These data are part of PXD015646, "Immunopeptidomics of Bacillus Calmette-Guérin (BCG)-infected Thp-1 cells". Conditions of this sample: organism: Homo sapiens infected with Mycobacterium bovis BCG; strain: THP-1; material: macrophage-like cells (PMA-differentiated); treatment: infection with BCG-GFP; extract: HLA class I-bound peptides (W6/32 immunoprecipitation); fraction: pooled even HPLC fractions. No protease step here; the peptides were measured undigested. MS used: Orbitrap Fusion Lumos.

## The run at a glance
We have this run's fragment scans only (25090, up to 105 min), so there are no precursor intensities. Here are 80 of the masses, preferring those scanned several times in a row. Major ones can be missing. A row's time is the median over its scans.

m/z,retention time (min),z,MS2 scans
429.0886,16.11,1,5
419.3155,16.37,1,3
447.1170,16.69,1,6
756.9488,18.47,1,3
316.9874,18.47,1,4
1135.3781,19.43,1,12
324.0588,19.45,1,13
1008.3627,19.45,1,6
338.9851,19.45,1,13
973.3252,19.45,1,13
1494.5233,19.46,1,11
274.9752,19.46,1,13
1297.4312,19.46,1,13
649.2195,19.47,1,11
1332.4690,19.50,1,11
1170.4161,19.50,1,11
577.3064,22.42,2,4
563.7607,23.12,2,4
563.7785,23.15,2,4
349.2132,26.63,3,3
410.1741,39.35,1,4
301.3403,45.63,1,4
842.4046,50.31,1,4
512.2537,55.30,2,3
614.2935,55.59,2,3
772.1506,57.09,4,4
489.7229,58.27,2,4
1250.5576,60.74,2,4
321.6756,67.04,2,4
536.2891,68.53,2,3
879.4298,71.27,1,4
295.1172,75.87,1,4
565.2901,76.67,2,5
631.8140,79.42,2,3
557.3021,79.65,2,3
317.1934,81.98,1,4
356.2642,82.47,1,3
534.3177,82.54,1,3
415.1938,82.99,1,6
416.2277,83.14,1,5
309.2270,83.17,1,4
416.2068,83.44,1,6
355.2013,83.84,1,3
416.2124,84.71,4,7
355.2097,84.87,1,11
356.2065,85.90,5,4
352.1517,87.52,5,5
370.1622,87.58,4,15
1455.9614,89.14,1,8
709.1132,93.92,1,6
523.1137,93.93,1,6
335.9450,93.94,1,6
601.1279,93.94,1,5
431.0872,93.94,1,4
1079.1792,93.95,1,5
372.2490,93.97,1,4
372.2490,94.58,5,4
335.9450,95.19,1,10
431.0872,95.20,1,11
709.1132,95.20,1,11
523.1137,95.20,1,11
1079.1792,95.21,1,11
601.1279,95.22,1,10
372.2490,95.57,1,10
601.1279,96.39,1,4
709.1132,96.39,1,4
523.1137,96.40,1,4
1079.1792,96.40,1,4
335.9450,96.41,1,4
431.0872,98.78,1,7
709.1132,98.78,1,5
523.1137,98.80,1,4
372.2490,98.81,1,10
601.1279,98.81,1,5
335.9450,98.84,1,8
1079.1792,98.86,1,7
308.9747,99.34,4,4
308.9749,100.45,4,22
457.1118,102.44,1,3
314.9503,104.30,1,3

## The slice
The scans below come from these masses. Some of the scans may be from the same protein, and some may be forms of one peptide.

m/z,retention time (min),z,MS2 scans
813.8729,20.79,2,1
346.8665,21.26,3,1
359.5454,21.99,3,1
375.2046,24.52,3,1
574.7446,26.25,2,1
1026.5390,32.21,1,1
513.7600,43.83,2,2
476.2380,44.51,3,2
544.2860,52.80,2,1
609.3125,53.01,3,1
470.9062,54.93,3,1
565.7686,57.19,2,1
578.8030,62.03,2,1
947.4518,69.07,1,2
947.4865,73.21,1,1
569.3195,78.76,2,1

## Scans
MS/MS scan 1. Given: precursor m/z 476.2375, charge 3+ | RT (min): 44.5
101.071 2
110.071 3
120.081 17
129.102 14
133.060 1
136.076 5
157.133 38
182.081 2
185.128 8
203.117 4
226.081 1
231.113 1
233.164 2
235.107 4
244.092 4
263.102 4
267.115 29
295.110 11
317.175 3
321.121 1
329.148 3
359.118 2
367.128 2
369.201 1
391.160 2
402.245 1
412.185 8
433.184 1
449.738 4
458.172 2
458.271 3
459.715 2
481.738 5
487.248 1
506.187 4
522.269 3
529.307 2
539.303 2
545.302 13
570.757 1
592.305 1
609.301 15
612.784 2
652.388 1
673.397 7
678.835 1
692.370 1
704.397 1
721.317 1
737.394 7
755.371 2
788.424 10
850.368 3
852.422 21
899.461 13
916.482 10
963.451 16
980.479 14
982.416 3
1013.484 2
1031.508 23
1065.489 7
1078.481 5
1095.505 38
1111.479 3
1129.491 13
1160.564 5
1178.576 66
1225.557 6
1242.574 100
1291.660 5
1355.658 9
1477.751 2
Peak annotations: 1242.574 (y10) | 1178.576 (y10-CH4SO) | 1095.505 (y9) | 157.133 (a2) | 1031.508 (y9-CH4SO) | 852.422 (y7) | 120.081 (imm(F)) | 963.451 (y8-NH3) | 609.301 (y5) | 980.479 (y8) | 545.302 (y5-CH4SO) | 788.424 (y7-CH4SO) | 916.482 (y8-CH4SO) | 1355.658 (y11) | 185.128 (b2) | 673.397 (y6-CH4SO) | 737.394 (y6) | 1225.557 (y10-NH3) | 481.738 (y8-H2O(2+)) | 1291.660 (y11-CH4SO) | 1078.481 (y9-NH3) | 263.102 (int FD) | 244.092 (int DQ) | 506.187 (int FDQD) | 235.107 (int FD-CO) | 522.269 (y4) | 458.271 (y4-CH4SO) | 359.118 (int DQD) | 101.071 (imm(Q)) | 391.160 (int FDQ) | 612.784 (y10-H2O(2+)) | 369.201 (y6(2+))
Best match: ALFDQDKSSM(+15.99)RL
How sure: 0.99
From: Copine-2 (CPNE2, Q96FN4, Homo sapiens)

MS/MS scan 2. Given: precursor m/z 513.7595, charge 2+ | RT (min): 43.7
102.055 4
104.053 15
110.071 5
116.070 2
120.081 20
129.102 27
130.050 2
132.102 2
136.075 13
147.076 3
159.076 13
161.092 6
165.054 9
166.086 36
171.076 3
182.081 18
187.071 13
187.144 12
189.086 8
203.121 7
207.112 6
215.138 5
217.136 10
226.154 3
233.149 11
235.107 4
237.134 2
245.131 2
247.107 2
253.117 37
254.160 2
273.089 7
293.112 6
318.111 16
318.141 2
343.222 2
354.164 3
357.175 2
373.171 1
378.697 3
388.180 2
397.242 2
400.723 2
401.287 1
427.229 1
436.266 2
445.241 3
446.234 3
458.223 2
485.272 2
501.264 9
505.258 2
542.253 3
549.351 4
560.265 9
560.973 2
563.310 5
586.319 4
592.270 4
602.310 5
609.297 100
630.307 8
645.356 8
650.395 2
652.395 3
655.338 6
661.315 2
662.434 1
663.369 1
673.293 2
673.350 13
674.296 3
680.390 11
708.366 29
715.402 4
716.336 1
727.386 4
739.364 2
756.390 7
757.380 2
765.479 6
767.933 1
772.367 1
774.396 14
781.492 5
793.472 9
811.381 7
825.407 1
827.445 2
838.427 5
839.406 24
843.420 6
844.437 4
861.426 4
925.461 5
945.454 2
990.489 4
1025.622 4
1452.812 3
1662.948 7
Peak annotations: 253.117 (y2) | 166.086 (y1) | 120.081 (imm(F)) | 774.396 (b7) | 673.350 (b6) | 560.265 (b5) | 645.356 (a6) | 189.086 (b2) | 756.390 (b7-H2O) | 843.420 (b8-H2O) | 655.338 (b6-H2O) | 161.092 (a2) | 838.427 (y7) | 925.461 (y8) | 235.107 (y2-H2O) | 861.426 (b8) | 378.697 (b7-H2O(2+)) | 445.241 (b4) | 171.076 (b2-H2O) | 354.164 (y3) | 542.253 (b5-H2O) | 357.175 (int QDL) | 485.272 (int KQDL) | 458.223 (int QDLT) | 427.229 (b4-H2O)
Best match: TSKQDLTSF
How sure: 0.99
From: Integrin alpha-L (ITGAL, P20701, Homo sapiens)

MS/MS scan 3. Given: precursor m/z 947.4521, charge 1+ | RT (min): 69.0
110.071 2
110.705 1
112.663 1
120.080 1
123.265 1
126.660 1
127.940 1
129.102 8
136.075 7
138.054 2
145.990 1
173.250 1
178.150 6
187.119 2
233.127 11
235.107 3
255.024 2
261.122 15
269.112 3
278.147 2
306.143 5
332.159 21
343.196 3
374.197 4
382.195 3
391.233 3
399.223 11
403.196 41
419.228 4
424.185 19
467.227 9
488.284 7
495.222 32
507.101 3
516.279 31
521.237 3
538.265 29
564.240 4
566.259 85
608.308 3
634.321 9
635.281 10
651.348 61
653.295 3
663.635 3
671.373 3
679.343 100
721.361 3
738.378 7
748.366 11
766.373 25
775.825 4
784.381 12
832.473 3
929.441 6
Peak annotations: 679.343 (b6) | 566.259 (b5) | 651.348 (a6) | 403.196 (int PYAA) | 495.222 (b4) | 516.279 (int PYAAI) | 538.265 (a5) | 766.373 (b7) | 332.159 (int PYA) | 424.185 (b3) | 261.122 (b2) | 784.381 (y7) | 748.366 (b7-H2O) | 233.127 (a2) | 467.227 (a4) | 738.378 (a7) | 136.075 (imm(Y)) | 929.441 (prec-H2O) | 306.143 (int YAA) | 419.228 (int YAAI) | 343.196 (int AAIS) | 235.107 (int YA) | 382.195 (y3) | 269.112 (y2)
Best match: YPYAAISY
How sure: 0.99
From: Exostosin-2 (EXT2, Q93063, Homo sapiens)

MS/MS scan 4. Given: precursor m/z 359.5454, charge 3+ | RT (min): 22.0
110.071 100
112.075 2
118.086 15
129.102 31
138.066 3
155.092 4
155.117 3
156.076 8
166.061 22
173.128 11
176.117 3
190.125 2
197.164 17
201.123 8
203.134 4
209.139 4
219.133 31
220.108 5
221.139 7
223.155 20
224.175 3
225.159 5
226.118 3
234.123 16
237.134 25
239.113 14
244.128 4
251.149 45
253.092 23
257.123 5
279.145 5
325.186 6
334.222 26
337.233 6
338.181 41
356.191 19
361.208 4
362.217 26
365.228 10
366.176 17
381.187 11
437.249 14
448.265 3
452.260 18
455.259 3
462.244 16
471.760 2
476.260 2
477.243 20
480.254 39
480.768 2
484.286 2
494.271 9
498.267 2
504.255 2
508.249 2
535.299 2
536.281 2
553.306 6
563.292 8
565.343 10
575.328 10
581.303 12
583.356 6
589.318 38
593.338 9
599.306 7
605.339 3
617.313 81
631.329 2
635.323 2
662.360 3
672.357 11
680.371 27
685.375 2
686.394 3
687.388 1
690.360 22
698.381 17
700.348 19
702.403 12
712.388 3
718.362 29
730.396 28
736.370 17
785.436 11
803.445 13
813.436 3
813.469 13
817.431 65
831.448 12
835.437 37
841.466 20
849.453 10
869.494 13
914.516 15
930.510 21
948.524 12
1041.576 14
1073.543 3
Peak annotations: 110.071 (imm(H)) | 817.431 (y7-H2O) | 338.181 (y3-H2O) | 480.254 (int HDKV) | 835.437 (y7) | 219.133 (y2) | 680.371 (y6-H2O) | 362.217 (b3-NH3) | 930.510 (y8-H2O) | 477.243 (b4-NH3) | 841.466 (b7-NH3) | 356.191 (y3) | 366.176 (int LHD) | 698.381 (y6) | 118.086 (y1) | 437.249 (y4-H2O) | 948.524 (y8) | 381.187 (int HDK) | 565.343 (y5-H2O) | 365.228 (int KVH) | 494.271 (b4) | 201.123 (y2-H2O) | 583.356 (y5) | 225.159 (b2-NH3) | 455.259 (y4) | 224.175 (b2-H2O) | 605.339 (b5-NH3) | 190.125 (b3(2+)) | 476.260 (b4-H2O) | 471.760 (b8-NH3(2+))
Best match: KLHDKVHTV
How sure: 0.99
From: Propionyl-CoA carboxylase alpha chain, mitochondrial (PCCA, P05165, Homo sapiens)

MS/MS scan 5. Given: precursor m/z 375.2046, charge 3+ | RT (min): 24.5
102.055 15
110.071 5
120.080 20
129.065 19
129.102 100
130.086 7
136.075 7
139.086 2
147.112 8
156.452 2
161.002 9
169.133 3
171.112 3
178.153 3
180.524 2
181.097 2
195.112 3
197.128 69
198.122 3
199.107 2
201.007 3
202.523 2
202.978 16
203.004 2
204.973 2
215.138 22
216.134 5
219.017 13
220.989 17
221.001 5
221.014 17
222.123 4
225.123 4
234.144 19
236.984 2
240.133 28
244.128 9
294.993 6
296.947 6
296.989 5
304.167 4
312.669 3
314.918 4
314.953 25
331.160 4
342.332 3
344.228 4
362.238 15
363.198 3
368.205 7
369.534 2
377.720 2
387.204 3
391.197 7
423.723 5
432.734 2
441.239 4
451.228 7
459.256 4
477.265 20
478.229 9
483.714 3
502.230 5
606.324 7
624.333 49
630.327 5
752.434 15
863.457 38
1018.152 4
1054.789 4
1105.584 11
Peak annotations: 129.102 (y1-H2O) | 624.333 (y5) | 863.457 (y7-H2O) | 215.138 (a2) | 120.080 (imm(F)) | 477.265 (y4) | 234.144 (y2) | 752.434 (y6) | 362.238 (y3) | 102.055 (a1) | 478.229 (int FDKS) | 147.112 (y1) | 130.086 (y1-NH3) | 606.324 (y5-H2O) | 391.197 (int KFD) | 368.205 (y6-NH3(2+)) | 216.134 (y2-H2O) | 459.256 (y4-H2O) | 225.123 (b2-H2O) | 441.239 (y7(2+)) | 344.228 (y3-H2O) | 331.160 (int DKS) | 312.669 (y5(2+))
Best match: EIEKFDKSK
How sure: 0.99
From: Thymosin beta-4 (TMSB4X, P62328, Homo sapiens) (or a close relative)

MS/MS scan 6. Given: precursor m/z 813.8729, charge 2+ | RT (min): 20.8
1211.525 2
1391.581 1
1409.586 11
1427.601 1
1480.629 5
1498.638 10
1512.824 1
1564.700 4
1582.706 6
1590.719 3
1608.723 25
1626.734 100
Peak annotations: 1626.734 (prec) | 1409.586 (b12) | 1498.638 (y13) | 1480.629 (b13) | 1427.601 (y12) | 1391.581 (b12-H2O)
Best match: KAENQDLNEDHDAK
How sure: 0.90
From: Protocadherin alpha-6 (PCDHA6, Q9UN73, Homo sapiens)

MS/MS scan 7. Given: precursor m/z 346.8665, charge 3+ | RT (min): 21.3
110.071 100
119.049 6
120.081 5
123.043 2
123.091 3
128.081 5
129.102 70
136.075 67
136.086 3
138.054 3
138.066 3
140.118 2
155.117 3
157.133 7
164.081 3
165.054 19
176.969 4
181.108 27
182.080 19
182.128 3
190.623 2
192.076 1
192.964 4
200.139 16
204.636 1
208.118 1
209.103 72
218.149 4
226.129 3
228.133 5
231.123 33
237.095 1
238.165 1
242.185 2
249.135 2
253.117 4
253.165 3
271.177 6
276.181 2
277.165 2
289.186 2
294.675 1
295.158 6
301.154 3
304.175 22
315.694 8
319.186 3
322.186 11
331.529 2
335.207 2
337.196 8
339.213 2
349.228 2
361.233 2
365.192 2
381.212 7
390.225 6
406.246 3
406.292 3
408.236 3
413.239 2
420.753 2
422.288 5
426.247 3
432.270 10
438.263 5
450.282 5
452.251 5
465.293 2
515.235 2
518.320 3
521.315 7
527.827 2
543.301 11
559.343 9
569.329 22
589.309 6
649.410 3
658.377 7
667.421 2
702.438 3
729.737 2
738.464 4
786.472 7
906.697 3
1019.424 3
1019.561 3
Peak annotations: 110.071 (imm(H)) | 209.103 (b2) | 136.075 (imm(Y)) | 181.108 (a2) | 304.175 (b3-H2O) | 569.329 (b5-H2O) | 182.080 (y1) | 200.139 (int AK) | 322.186 (b3) | 432.270 (b4-H2O) | 337.196 (int KHA) | 786.472 (b7) | 381.212 (y3) | 658.377 (b6) | 271.177 (int AKA) | 589.309 (y5) | 295.158 (y5(2+)) | 452.251 (y4) | 450.282 (b4) | 422.288 (a4) | 253.117 (y2) | 408.236 (int HAKA) | 465.293 (int KHAK) | 242.185 (int IK)
Best match: HAIKHAKAY
How sure: 0.99
From: Zinc finger protein 362 (ZNF362, Q5T0B9, Homo sapiens)

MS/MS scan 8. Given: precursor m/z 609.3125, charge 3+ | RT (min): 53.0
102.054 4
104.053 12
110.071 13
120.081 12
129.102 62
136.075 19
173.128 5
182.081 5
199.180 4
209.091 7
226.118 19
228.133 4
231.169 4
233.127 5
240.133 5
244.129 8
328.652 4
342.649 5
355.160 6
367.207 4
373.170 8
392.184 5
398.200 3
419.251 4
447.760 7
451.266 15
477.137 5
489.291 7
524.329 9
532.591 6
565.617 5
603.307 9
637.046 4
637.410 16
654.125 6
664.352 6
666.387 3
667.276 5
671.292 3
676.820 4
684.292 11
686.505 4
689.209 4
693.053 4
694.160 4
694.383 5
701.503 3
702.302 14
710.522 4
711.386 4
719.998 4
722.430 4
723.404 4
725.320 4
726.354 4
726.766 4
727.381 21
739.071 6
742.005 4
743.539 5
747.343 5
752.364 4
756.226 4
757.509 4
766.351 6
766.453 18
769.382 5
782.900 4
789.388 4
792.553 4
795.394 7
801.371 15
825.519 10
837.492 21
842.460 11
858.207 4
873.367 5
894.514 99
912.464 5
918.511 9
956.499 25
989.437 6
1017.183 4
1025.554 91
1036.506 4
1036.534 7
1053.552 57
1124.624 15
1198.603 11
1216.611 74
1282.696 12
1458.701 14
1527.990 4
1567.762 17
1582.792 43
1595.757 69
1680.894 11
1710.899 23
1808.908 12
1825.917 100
Peak annotations: 1825.917 (prec) | 894.514 (y8) | 1025.554 (y9) | 1595.757 (b15) | 1582.792 (y15) | 1710.899 (y16) | 837.492 (y7) | 727.381 (y14(2+)) | 226.118 (b2-H2O) | 766.453 (y6) | 1567.762 (a15) | 637.410 (y5) | 801.371 (b8) | 1124.624 (y10) | 702.302 (b7) | 1458.701 (b14) | 110.071 (imm(H)) | 104.053 (imm(M)) | 1282.696 (y12) | 684.292 (b7-H2O) | 524.329 (y4) | 603.307 (prec-H2O(3+)) | 244.129 (b2) | 373.170 (b3) | 447.760 (y8(2+)) | 989.437 (b10) | 355.160 (b3-H2O) | 392.184 (b8-H2O(2+)) | 342.649 (b7-H2O(2+)) | 419.251 (y7(2+)) | 231.169 (y2) | 782.900 (y15-H2O(2+)) | 102.054 (imm(E))
Best match: DKEGNGTVMGAEIRHVL
How sure: 0.90
Close rivals: DKEGNGTVMGAELRHVL - 0.10
From: Myosin light polypeptide 6 (MYL6, P60660, Homo sapiens) (or a close relative)

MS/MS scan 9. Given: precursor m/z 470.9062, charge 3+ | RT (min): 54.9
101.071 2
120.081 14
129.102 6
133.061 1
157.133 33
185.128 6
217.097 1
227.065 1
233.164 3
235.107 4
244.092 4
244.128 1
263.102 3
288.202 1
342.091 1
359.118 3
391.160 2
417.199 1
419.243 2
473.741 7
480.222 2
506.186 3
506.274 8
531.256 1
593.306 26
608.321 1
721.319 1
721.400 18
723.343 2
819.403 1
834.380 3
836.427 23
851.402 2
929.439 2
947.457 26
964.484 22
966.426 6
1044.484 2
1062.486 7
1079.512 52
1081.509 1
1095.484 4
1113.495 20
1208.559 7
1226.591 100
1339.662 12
Compared with scan 1, this peptide measures about 15.99 Da lighter. The peaks in common include scan 1's b2. Shifted by that mass: scan 1's y4 to 506.274, y5 to 593.306, y6 to 721.400, y7 to 836.427, y8 to 964.484.
Peak annotations: 1226.591 (y10) | 1079.512 (y9) | 157.133 (a2) | 947.457 (y8-NH3) | 593.306 (y5) | 836.427 (y7) | 964.484 (y8) | 721.400 (y6) | 120.081 (imm(F)) | 1339.662 (y11) | 506.274 (y4) | 1062.486 (y9-NH3) | 473.741 (y8-H2O(2+)) | 1208.559 (y10-H2O) | 185.128 (b2) | 244.092 (int DQ) | 235.107 (int FD-CO) | 263.102 (int FD) | 506.186 (int FDQD) | 359.118 (int DQD) | 101.071 (imm(Q)) | 419.243 (y3) | 391.160 (int FDQ) | 288.202 (y2) | 531.256 (y9-H2O(2+)) | 244.128 (int DK) | 819.403 (y7-NH3)
Best match: ALFDQDKSSMRL
How sure: 0.99
From: Copine-2 (CPNE2, Q96FN4, Homo sapiens)

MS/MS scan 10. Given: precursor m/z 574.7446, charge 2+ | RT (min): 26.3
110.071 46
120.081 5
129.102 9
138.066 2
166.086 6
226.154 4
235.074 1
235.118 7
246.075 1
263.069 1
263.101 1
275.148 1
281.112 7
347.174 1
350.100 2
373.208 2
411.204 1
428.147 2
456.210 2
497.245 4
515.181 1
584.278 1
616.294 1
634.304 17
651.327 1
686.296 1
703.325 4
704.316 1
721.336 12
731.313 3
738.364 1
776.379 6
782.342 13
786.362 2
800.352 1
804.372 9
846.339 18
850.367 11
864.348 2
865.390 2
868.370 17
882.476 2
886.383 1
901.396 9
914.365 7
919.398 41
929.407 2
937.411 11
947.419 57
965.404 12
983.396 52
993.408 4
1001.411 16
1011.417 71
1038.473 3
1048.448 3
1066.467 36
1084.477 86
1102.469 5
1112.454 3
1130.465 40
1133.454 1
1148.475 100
Peak annotations: 1148.475 (prec) | 1011.417 (y8) | 947.419 (y8-CH4SO) | 983.396 (b8) | 110.071 (imm(H)) | 919.398 (b8-CH4SO) | 634.304 (b5) | 868.370 (b7) | 721.336 (b6) | 850.367 (b7-H2O) | 804.372 (b7-CH4SO) | 281.112 (y2) | 235.118 (b2) | 914.365 (y7) | 166.086 (y1) | 120.081 (imm(F)) | 993.408 (y8-H2O) | 703.325 (b6-H2O) | 497.245 (int PRQD) | 731.313 (int PRQDSM(+15.99)) | 373.208 (b3-H2O) | 428.147 (y3) | 350.100 (int DSM(+15.99)) | 584.278 (int PRQDS) | 263.101 (y2-H2O) | 704.316 (b6-NH3) | 515.181 (y4) | 616.294 (b5-H2O)
Best match: HPRQDSM(+15.99)DF
How sure: 0.99
From: Serine/threonine-protein kinase LATS1 (LATS1, O95835, Homo sapiens)

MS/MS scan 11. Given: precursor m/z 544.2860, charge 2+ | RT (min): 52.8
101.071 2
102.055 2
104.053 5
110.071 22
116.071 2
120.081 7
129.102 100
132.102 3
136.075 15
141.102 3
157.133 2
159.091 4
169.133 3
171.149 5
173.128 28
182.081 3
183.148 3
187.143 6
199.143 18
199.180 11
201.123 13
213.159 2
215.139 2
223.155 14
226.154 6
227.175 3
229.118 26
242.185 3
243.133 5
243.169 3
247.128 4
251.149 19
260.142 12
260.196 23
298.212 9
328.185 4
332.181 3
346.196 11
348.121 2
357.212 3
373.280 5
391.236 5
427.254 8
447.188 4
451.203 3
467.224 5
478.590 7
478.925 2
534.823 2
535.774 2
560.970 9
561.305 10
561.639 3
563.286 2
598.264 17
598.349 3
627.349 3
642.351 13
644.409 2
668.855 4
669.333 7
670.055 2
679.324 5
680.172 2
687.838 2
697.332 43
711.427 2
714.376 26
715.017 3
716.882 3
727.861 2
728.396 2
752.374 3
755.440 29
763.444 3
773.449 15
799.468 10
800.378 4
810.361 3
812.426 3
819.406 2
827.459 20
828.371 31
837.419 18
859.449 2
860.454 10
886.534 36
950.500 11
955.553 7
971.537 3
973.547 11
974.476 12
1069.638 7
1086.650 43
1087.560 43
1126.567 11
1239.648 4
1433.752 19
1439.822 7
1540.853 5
Peak annotations: 697.332 (b6) | 1087.560 (prec) | 828.371 (b7) | 260.196 (y2) | 110.071 (imm(H)) | 251.149 (b2) | 837.419 (y7) | 598.264 (b5) | 223.155 (a2) | 950.500 (y8) | 669.333 (a6) | 391.236 (y3) | 467.224 (b4) | 679.324 (b6-H2O) | 104.053 (imm(M)) | 447.188 (int SEMV) | 800.378 (a7) | 242.185 (y2-H2O) | 810.361 (b7-H2O) | 243.169 (y2-NH3) | 132.102 (y1) | 535.774 (prec-NH3(2+)) | 102.055 (imm(E)) | 348.121 (int SEM) | 819.406 (y7-H2O)
Best match: HLSEMVMKL
How sure: 0.99
From: Centrosomal protein of 63 kDa (CEP63, Q96MT8, Homo sapiens)
Likely co-fragmented peptide: SLIERDLKL/2 at m/z 543.83, with 201.123 (b2) | 373.280 (y3) | 644.409 (y5) | 714.376 (b6) | 773.449 (y6) | 827.459 (b7) | 886.534 (y7) | 955.553 (b8)

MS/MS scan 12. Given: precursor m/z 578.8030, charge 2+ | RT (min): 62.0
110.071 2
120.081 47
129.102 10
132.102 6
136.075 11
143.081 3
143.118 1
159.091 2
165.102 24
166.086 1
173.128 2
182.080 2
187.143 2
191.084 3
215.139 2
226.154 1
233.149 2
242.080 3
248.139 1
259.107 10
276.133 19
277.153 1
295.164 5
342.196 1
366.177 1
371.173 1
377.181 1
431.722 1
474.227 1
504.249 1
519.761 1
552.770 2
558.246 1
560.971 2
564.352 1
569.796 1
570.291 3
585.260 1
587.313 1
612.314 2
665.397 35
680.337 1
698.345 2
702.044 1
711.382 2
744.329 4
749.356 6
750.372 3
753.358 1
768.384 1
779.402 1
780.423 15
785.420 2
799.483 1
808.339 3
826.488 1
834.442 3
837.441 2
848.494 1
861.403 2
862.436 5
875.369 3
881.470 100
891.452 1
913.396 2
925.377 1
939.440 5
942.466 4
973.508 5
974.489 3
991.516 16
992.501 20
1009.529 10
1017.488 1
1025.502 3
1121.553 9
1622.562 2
Peak annotations: 881.470 (y7) | 120.081 (imm(F)) | 665.397 (y5) | 992.501 (y8-NH3) | 276.133 (b2) | 991.516 (y8-H2O) | 780.423 (y6) | 136.075 (imm(Y)) | 1009.529 (y8) | 259.107 (b2-NH3) | 132.102 (y1) | 749.356 (b6) | 295.164 (y2) | 862.436 (b7) | 834.442 (a7) | 570.291 (prec-NH3(2+)) | 1025.502 (b8) | 248.139 (a2) | 377.181 (b3) | 569.796 (prec-H2O(2+)) | 564.352 (y4) | 366.177 (b6-H2O(2+)) | 431.722 (b7(2+)) | 474.227 (int TDTR) | 504.249 (b8-H2O(2+)) | 277.153 (y2-H2O)
Best match: FQTDTRIYL
How sure: 0.99
From: Dolichol kinase (DOLK, Q9UPQ8, Homo sapiens)

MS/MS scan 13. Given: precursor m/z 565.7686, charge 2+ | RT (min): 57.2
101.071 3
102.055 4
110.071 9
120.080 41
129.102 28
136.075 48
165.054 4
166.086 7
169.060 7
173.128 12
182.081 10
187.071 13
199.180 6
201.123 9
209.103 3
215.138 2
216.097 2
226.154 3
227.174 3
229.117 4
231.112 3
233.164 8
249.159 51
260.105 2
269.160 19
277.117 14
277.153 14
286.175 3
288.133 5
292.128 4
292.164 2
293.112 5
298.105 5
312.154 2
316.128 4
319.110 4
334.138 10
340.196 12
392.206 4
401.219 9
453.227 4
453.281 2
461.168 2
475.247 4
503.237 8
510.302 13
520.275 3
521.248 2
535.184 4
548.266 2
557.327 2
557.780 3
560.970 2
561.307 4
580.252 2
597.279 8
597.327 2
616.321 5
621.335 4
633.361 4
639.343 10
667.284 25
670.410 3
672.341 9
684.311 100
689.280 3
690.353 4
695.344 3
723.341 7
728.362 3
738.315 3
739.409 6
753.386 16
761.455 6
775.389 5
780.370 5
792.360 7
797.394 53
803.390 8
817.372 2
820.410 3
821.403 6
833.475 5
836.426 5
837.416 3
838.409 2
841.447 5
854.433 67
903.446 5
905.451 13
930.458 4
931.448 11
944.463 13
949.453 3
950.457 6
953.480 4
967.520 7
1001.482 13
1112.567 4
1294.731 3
Peak annotations: 684.311 (y5) | 797.394 (y6) | 136.075 (imm(Y)) | 120.080 (imm(F)) | 667.284 (y5-NH3) | 944.463 (y7) | 1001.482 (y8) | 187.071 (b2) | 173.128 (int IS-CO) | 931.448 (b8-H2O) | 334.138 (b3) | 182.081 (y1) | 201.123 (int IS) | 672.341 (b6-H2O) | 597.279 (y4) | 503.237 (int SRMQ) | 803.390 (b7-H2O) | 169.060 (b2-H2O) | 780.370 (y6-NH3) | 293.112 (y2-NH3) | 292.128 (y2-H2O) | 102.055 (a1) | 690.353 (b6) | 316.128 (b3-H2O) | 949.453 (b8) | 101.071 (imm(Q)) | 260.105 (int MQ) | 580.252 (y4-NH3)
Best match: EGFISRMQY
How sure: 0.99
From: Macrophage-capping protein (CAPG, P40121, Homo sapiens)

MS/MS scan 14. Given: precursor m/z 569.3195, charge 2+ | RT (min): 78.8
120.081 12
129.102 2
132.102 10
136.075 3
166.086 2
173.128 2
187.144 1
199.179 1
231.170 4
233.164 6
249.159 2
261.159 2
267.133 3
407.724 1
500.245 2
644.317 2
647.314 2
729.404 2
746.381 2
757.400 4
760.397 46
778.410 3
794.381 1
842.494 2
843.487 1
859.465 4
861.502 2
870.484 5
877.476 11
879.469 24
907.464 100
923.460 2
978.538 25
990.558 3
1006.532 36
Peak annotations: 907.464 (b7) | 760.397 (b6) | 1006.532 (b8) | 978.538 (a8) | 879.469 (a7) | 120.081 (imm(F)) | 877.476 (y7) | 132.102 (y1) | 233.164 (a2) | 859.465 (y7-H2O) | 231.170 (y2) | 778.410 (y6) | 990.558 (y8) | 261.159 (b2) | 500.245 (int VRED)
Best match: FLVREDFVL
How sure: 0.98
From: Cathepsin G (CTSG, P08311, Homo sapiens)

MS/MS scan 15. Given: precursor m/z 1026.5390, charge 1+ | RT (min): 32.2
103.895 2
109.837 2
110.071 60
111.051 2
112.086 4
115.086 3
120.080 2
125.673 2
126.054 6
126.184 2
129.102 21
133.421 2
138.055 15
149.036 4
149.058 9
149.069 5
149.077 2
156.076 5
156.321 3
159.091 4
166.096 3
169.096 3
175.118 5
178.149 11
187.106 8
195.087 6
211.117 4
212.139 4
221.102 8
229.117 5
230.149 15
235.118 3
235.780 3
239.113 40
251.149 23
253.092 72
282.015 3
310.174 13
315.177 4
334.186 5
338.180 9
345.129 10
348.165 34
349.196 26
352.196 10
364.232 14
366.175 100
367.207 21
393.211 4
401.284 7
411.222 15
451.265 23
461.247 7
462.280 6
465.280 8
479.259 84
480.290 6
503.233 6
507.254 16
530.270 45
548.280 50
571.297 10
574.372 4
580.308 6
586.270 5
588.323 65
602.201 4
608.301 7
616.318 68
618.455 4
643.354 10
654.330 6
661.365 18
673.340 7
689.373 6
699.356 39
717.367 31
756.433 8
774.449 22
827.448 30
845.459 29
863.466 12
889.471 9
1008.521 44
Peak annotations: 366.175 (b3) | 479.259 (b4) | 253.092 (b2) | 616.318 (b5) | 588.323 (a5) | 110.071 (imm(H)) | 548.280 (y4) | 530.270 (y4-H2O) | 1008.521 (prec-H2O) | 239.113 (int HT) | 699.356 (b6-H2O) | 717.367 (b6) | 827.448 (b7-H2O) | 845.459 (b7) | 349.196 (int HTK-H2O) | 251.149 (int LH) | 451.265 (a4) | 774.449 (y6) | 367.207 (int HTK) | 661.365 (y5) | 230.149 (int TK) | 411.222 (y3) | 364.232 (int ILH) | 310.174 (y2) | 352.196 (int LHT) | 643.354 (y5-H2O) | 889.471 (y7) | 338.180 (a3) | 465.280 (int ILHT) | 221.102 (int HT-H2O) | 756.433 (y6-H2O) | 461.247 (b4-H2O) | 480.290 (int LHTK) | 689.373 (a6) | 229.117 (int DI) | 334.186 (int LHT-H2O) | 393.211 (y3-H2O) | 211.117 (int HT-CO) | 212.139 (int TK-H2O)
Best match: HDILHTKY
How sure: 0.99
From: Piezo-type mechanosensitive ion channel component 1 (PIEZO1, Q92508, Homo sapiens)

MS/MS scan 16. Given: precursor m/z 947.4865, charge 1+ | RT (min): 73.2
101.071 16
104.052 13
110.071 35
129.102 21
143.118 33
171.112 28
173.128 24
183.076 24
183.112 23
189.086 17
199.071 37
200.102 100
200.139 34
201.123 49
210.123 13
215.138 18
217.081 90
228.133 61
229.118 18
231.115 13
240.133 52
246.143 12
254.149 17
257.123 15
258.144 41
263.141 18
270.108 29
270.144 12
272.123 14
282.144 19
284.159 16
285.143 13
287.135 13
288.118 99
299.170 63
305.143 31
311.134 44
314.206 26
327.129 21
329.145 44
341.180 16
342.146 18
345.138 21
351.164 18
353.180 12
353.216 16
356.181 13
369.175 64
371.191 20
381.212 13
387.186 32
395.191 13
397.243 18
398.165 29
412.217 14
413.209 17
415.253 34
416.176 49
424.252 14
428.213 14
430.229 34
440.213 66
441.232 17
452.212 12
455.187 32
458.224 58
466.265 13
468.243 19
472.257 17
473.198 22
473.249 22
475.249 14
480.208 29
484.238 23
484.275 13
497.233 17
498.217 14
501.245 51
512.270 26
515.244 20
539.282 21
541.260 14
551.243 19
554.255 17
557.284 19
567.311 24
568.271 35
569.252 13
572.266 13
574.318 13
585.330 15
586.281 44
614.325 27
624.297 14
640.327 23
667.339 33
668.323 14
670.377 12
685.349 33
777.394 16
Peak annotations: 288.118 (int SEA) | 440.213 (b5-H2O) | 369.175 (b4-H2O) | 299.170 (int AQV) | 458.224 (b5) | 416.176 (int SEAQ) | 586.281 (b6) | 311.134 (int EAQ-H2O) | 329.145 (int EAQ) | 258.144 (b3) | 568.271 (b6-H2O) | 430.229 (a5) | 667.339 (b7-H2O) | 685.349 (b7) | 143.118 (a2) | 387.186 (b4) | 270.108 (int SEA-H2O) | 171.112 (b2) | 263.141 (y2) | 472.257 (y4-H2O) | 101.071 (imm(Q)) | 428.213 (int EAQV) | 668.323 (b7-NH3) | 569.252 (b6-NH3) | 104.052 (imm(M))
Best match: GLSEAQVML
How sure: 0.99
From: Kinesin light chain 4 (KLC4, Q9NSK0, Homo sapiens)

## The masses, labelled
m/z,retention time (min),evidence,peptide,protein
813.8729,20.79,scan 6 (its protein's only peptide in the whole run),KAENQDLNEDHDAK,PCDHA6 (rests on one peptide)
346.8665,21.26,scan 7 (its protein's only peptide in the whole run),HAIKHAKAY,ZNF362 (rests on one peptide)
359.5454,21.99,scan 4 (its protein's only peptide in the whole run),KLHDKVHTV,PCCA (rests on one peptide)
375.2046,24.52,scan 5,EIEKFDKSK,TMSB4X (or a close relative)
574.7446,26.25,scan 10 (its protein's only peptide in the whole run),HPRQDSM(+15.99)DF,LATS1 (rests on one peptide)
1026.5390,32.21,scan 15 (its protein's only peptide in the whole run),HDILHTKY,PIEZO1 (rests on one peptide)
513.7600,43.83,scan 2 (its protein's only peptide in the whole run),TSKQDLTSF,ITGAL (rests on one peptide)
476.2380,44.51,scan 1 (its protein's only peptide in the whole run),ALFDQDKSSM(+15.99)RL,CPNE2 (rests on one peptide)
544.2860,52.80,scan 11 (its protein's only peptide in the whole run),HLSEMVMKL,CEP63 (rests on one peptide)
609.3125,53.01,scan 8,DKEGNGTVMGAEIRHVL,MYL6 (or a close relative)
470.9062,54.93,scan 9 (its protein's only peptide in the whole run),ALFDQDKSSMRL,CPNE2 (rests on one peptide)
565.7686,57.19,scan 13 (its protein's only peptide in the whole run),EGFISRMQY,CAPG (rests on one peptide)
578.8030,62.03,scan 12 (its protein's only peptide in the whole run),FQTDTRIYL,DOLK (rests on one peptide)
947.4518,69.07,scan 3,YPYAAISY,EXT2
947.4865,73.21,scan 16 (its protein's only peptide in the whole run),GLSEAQVML,KLC4 (rests on one peptide)
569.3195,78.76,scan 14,FLVREDFVL,CTSG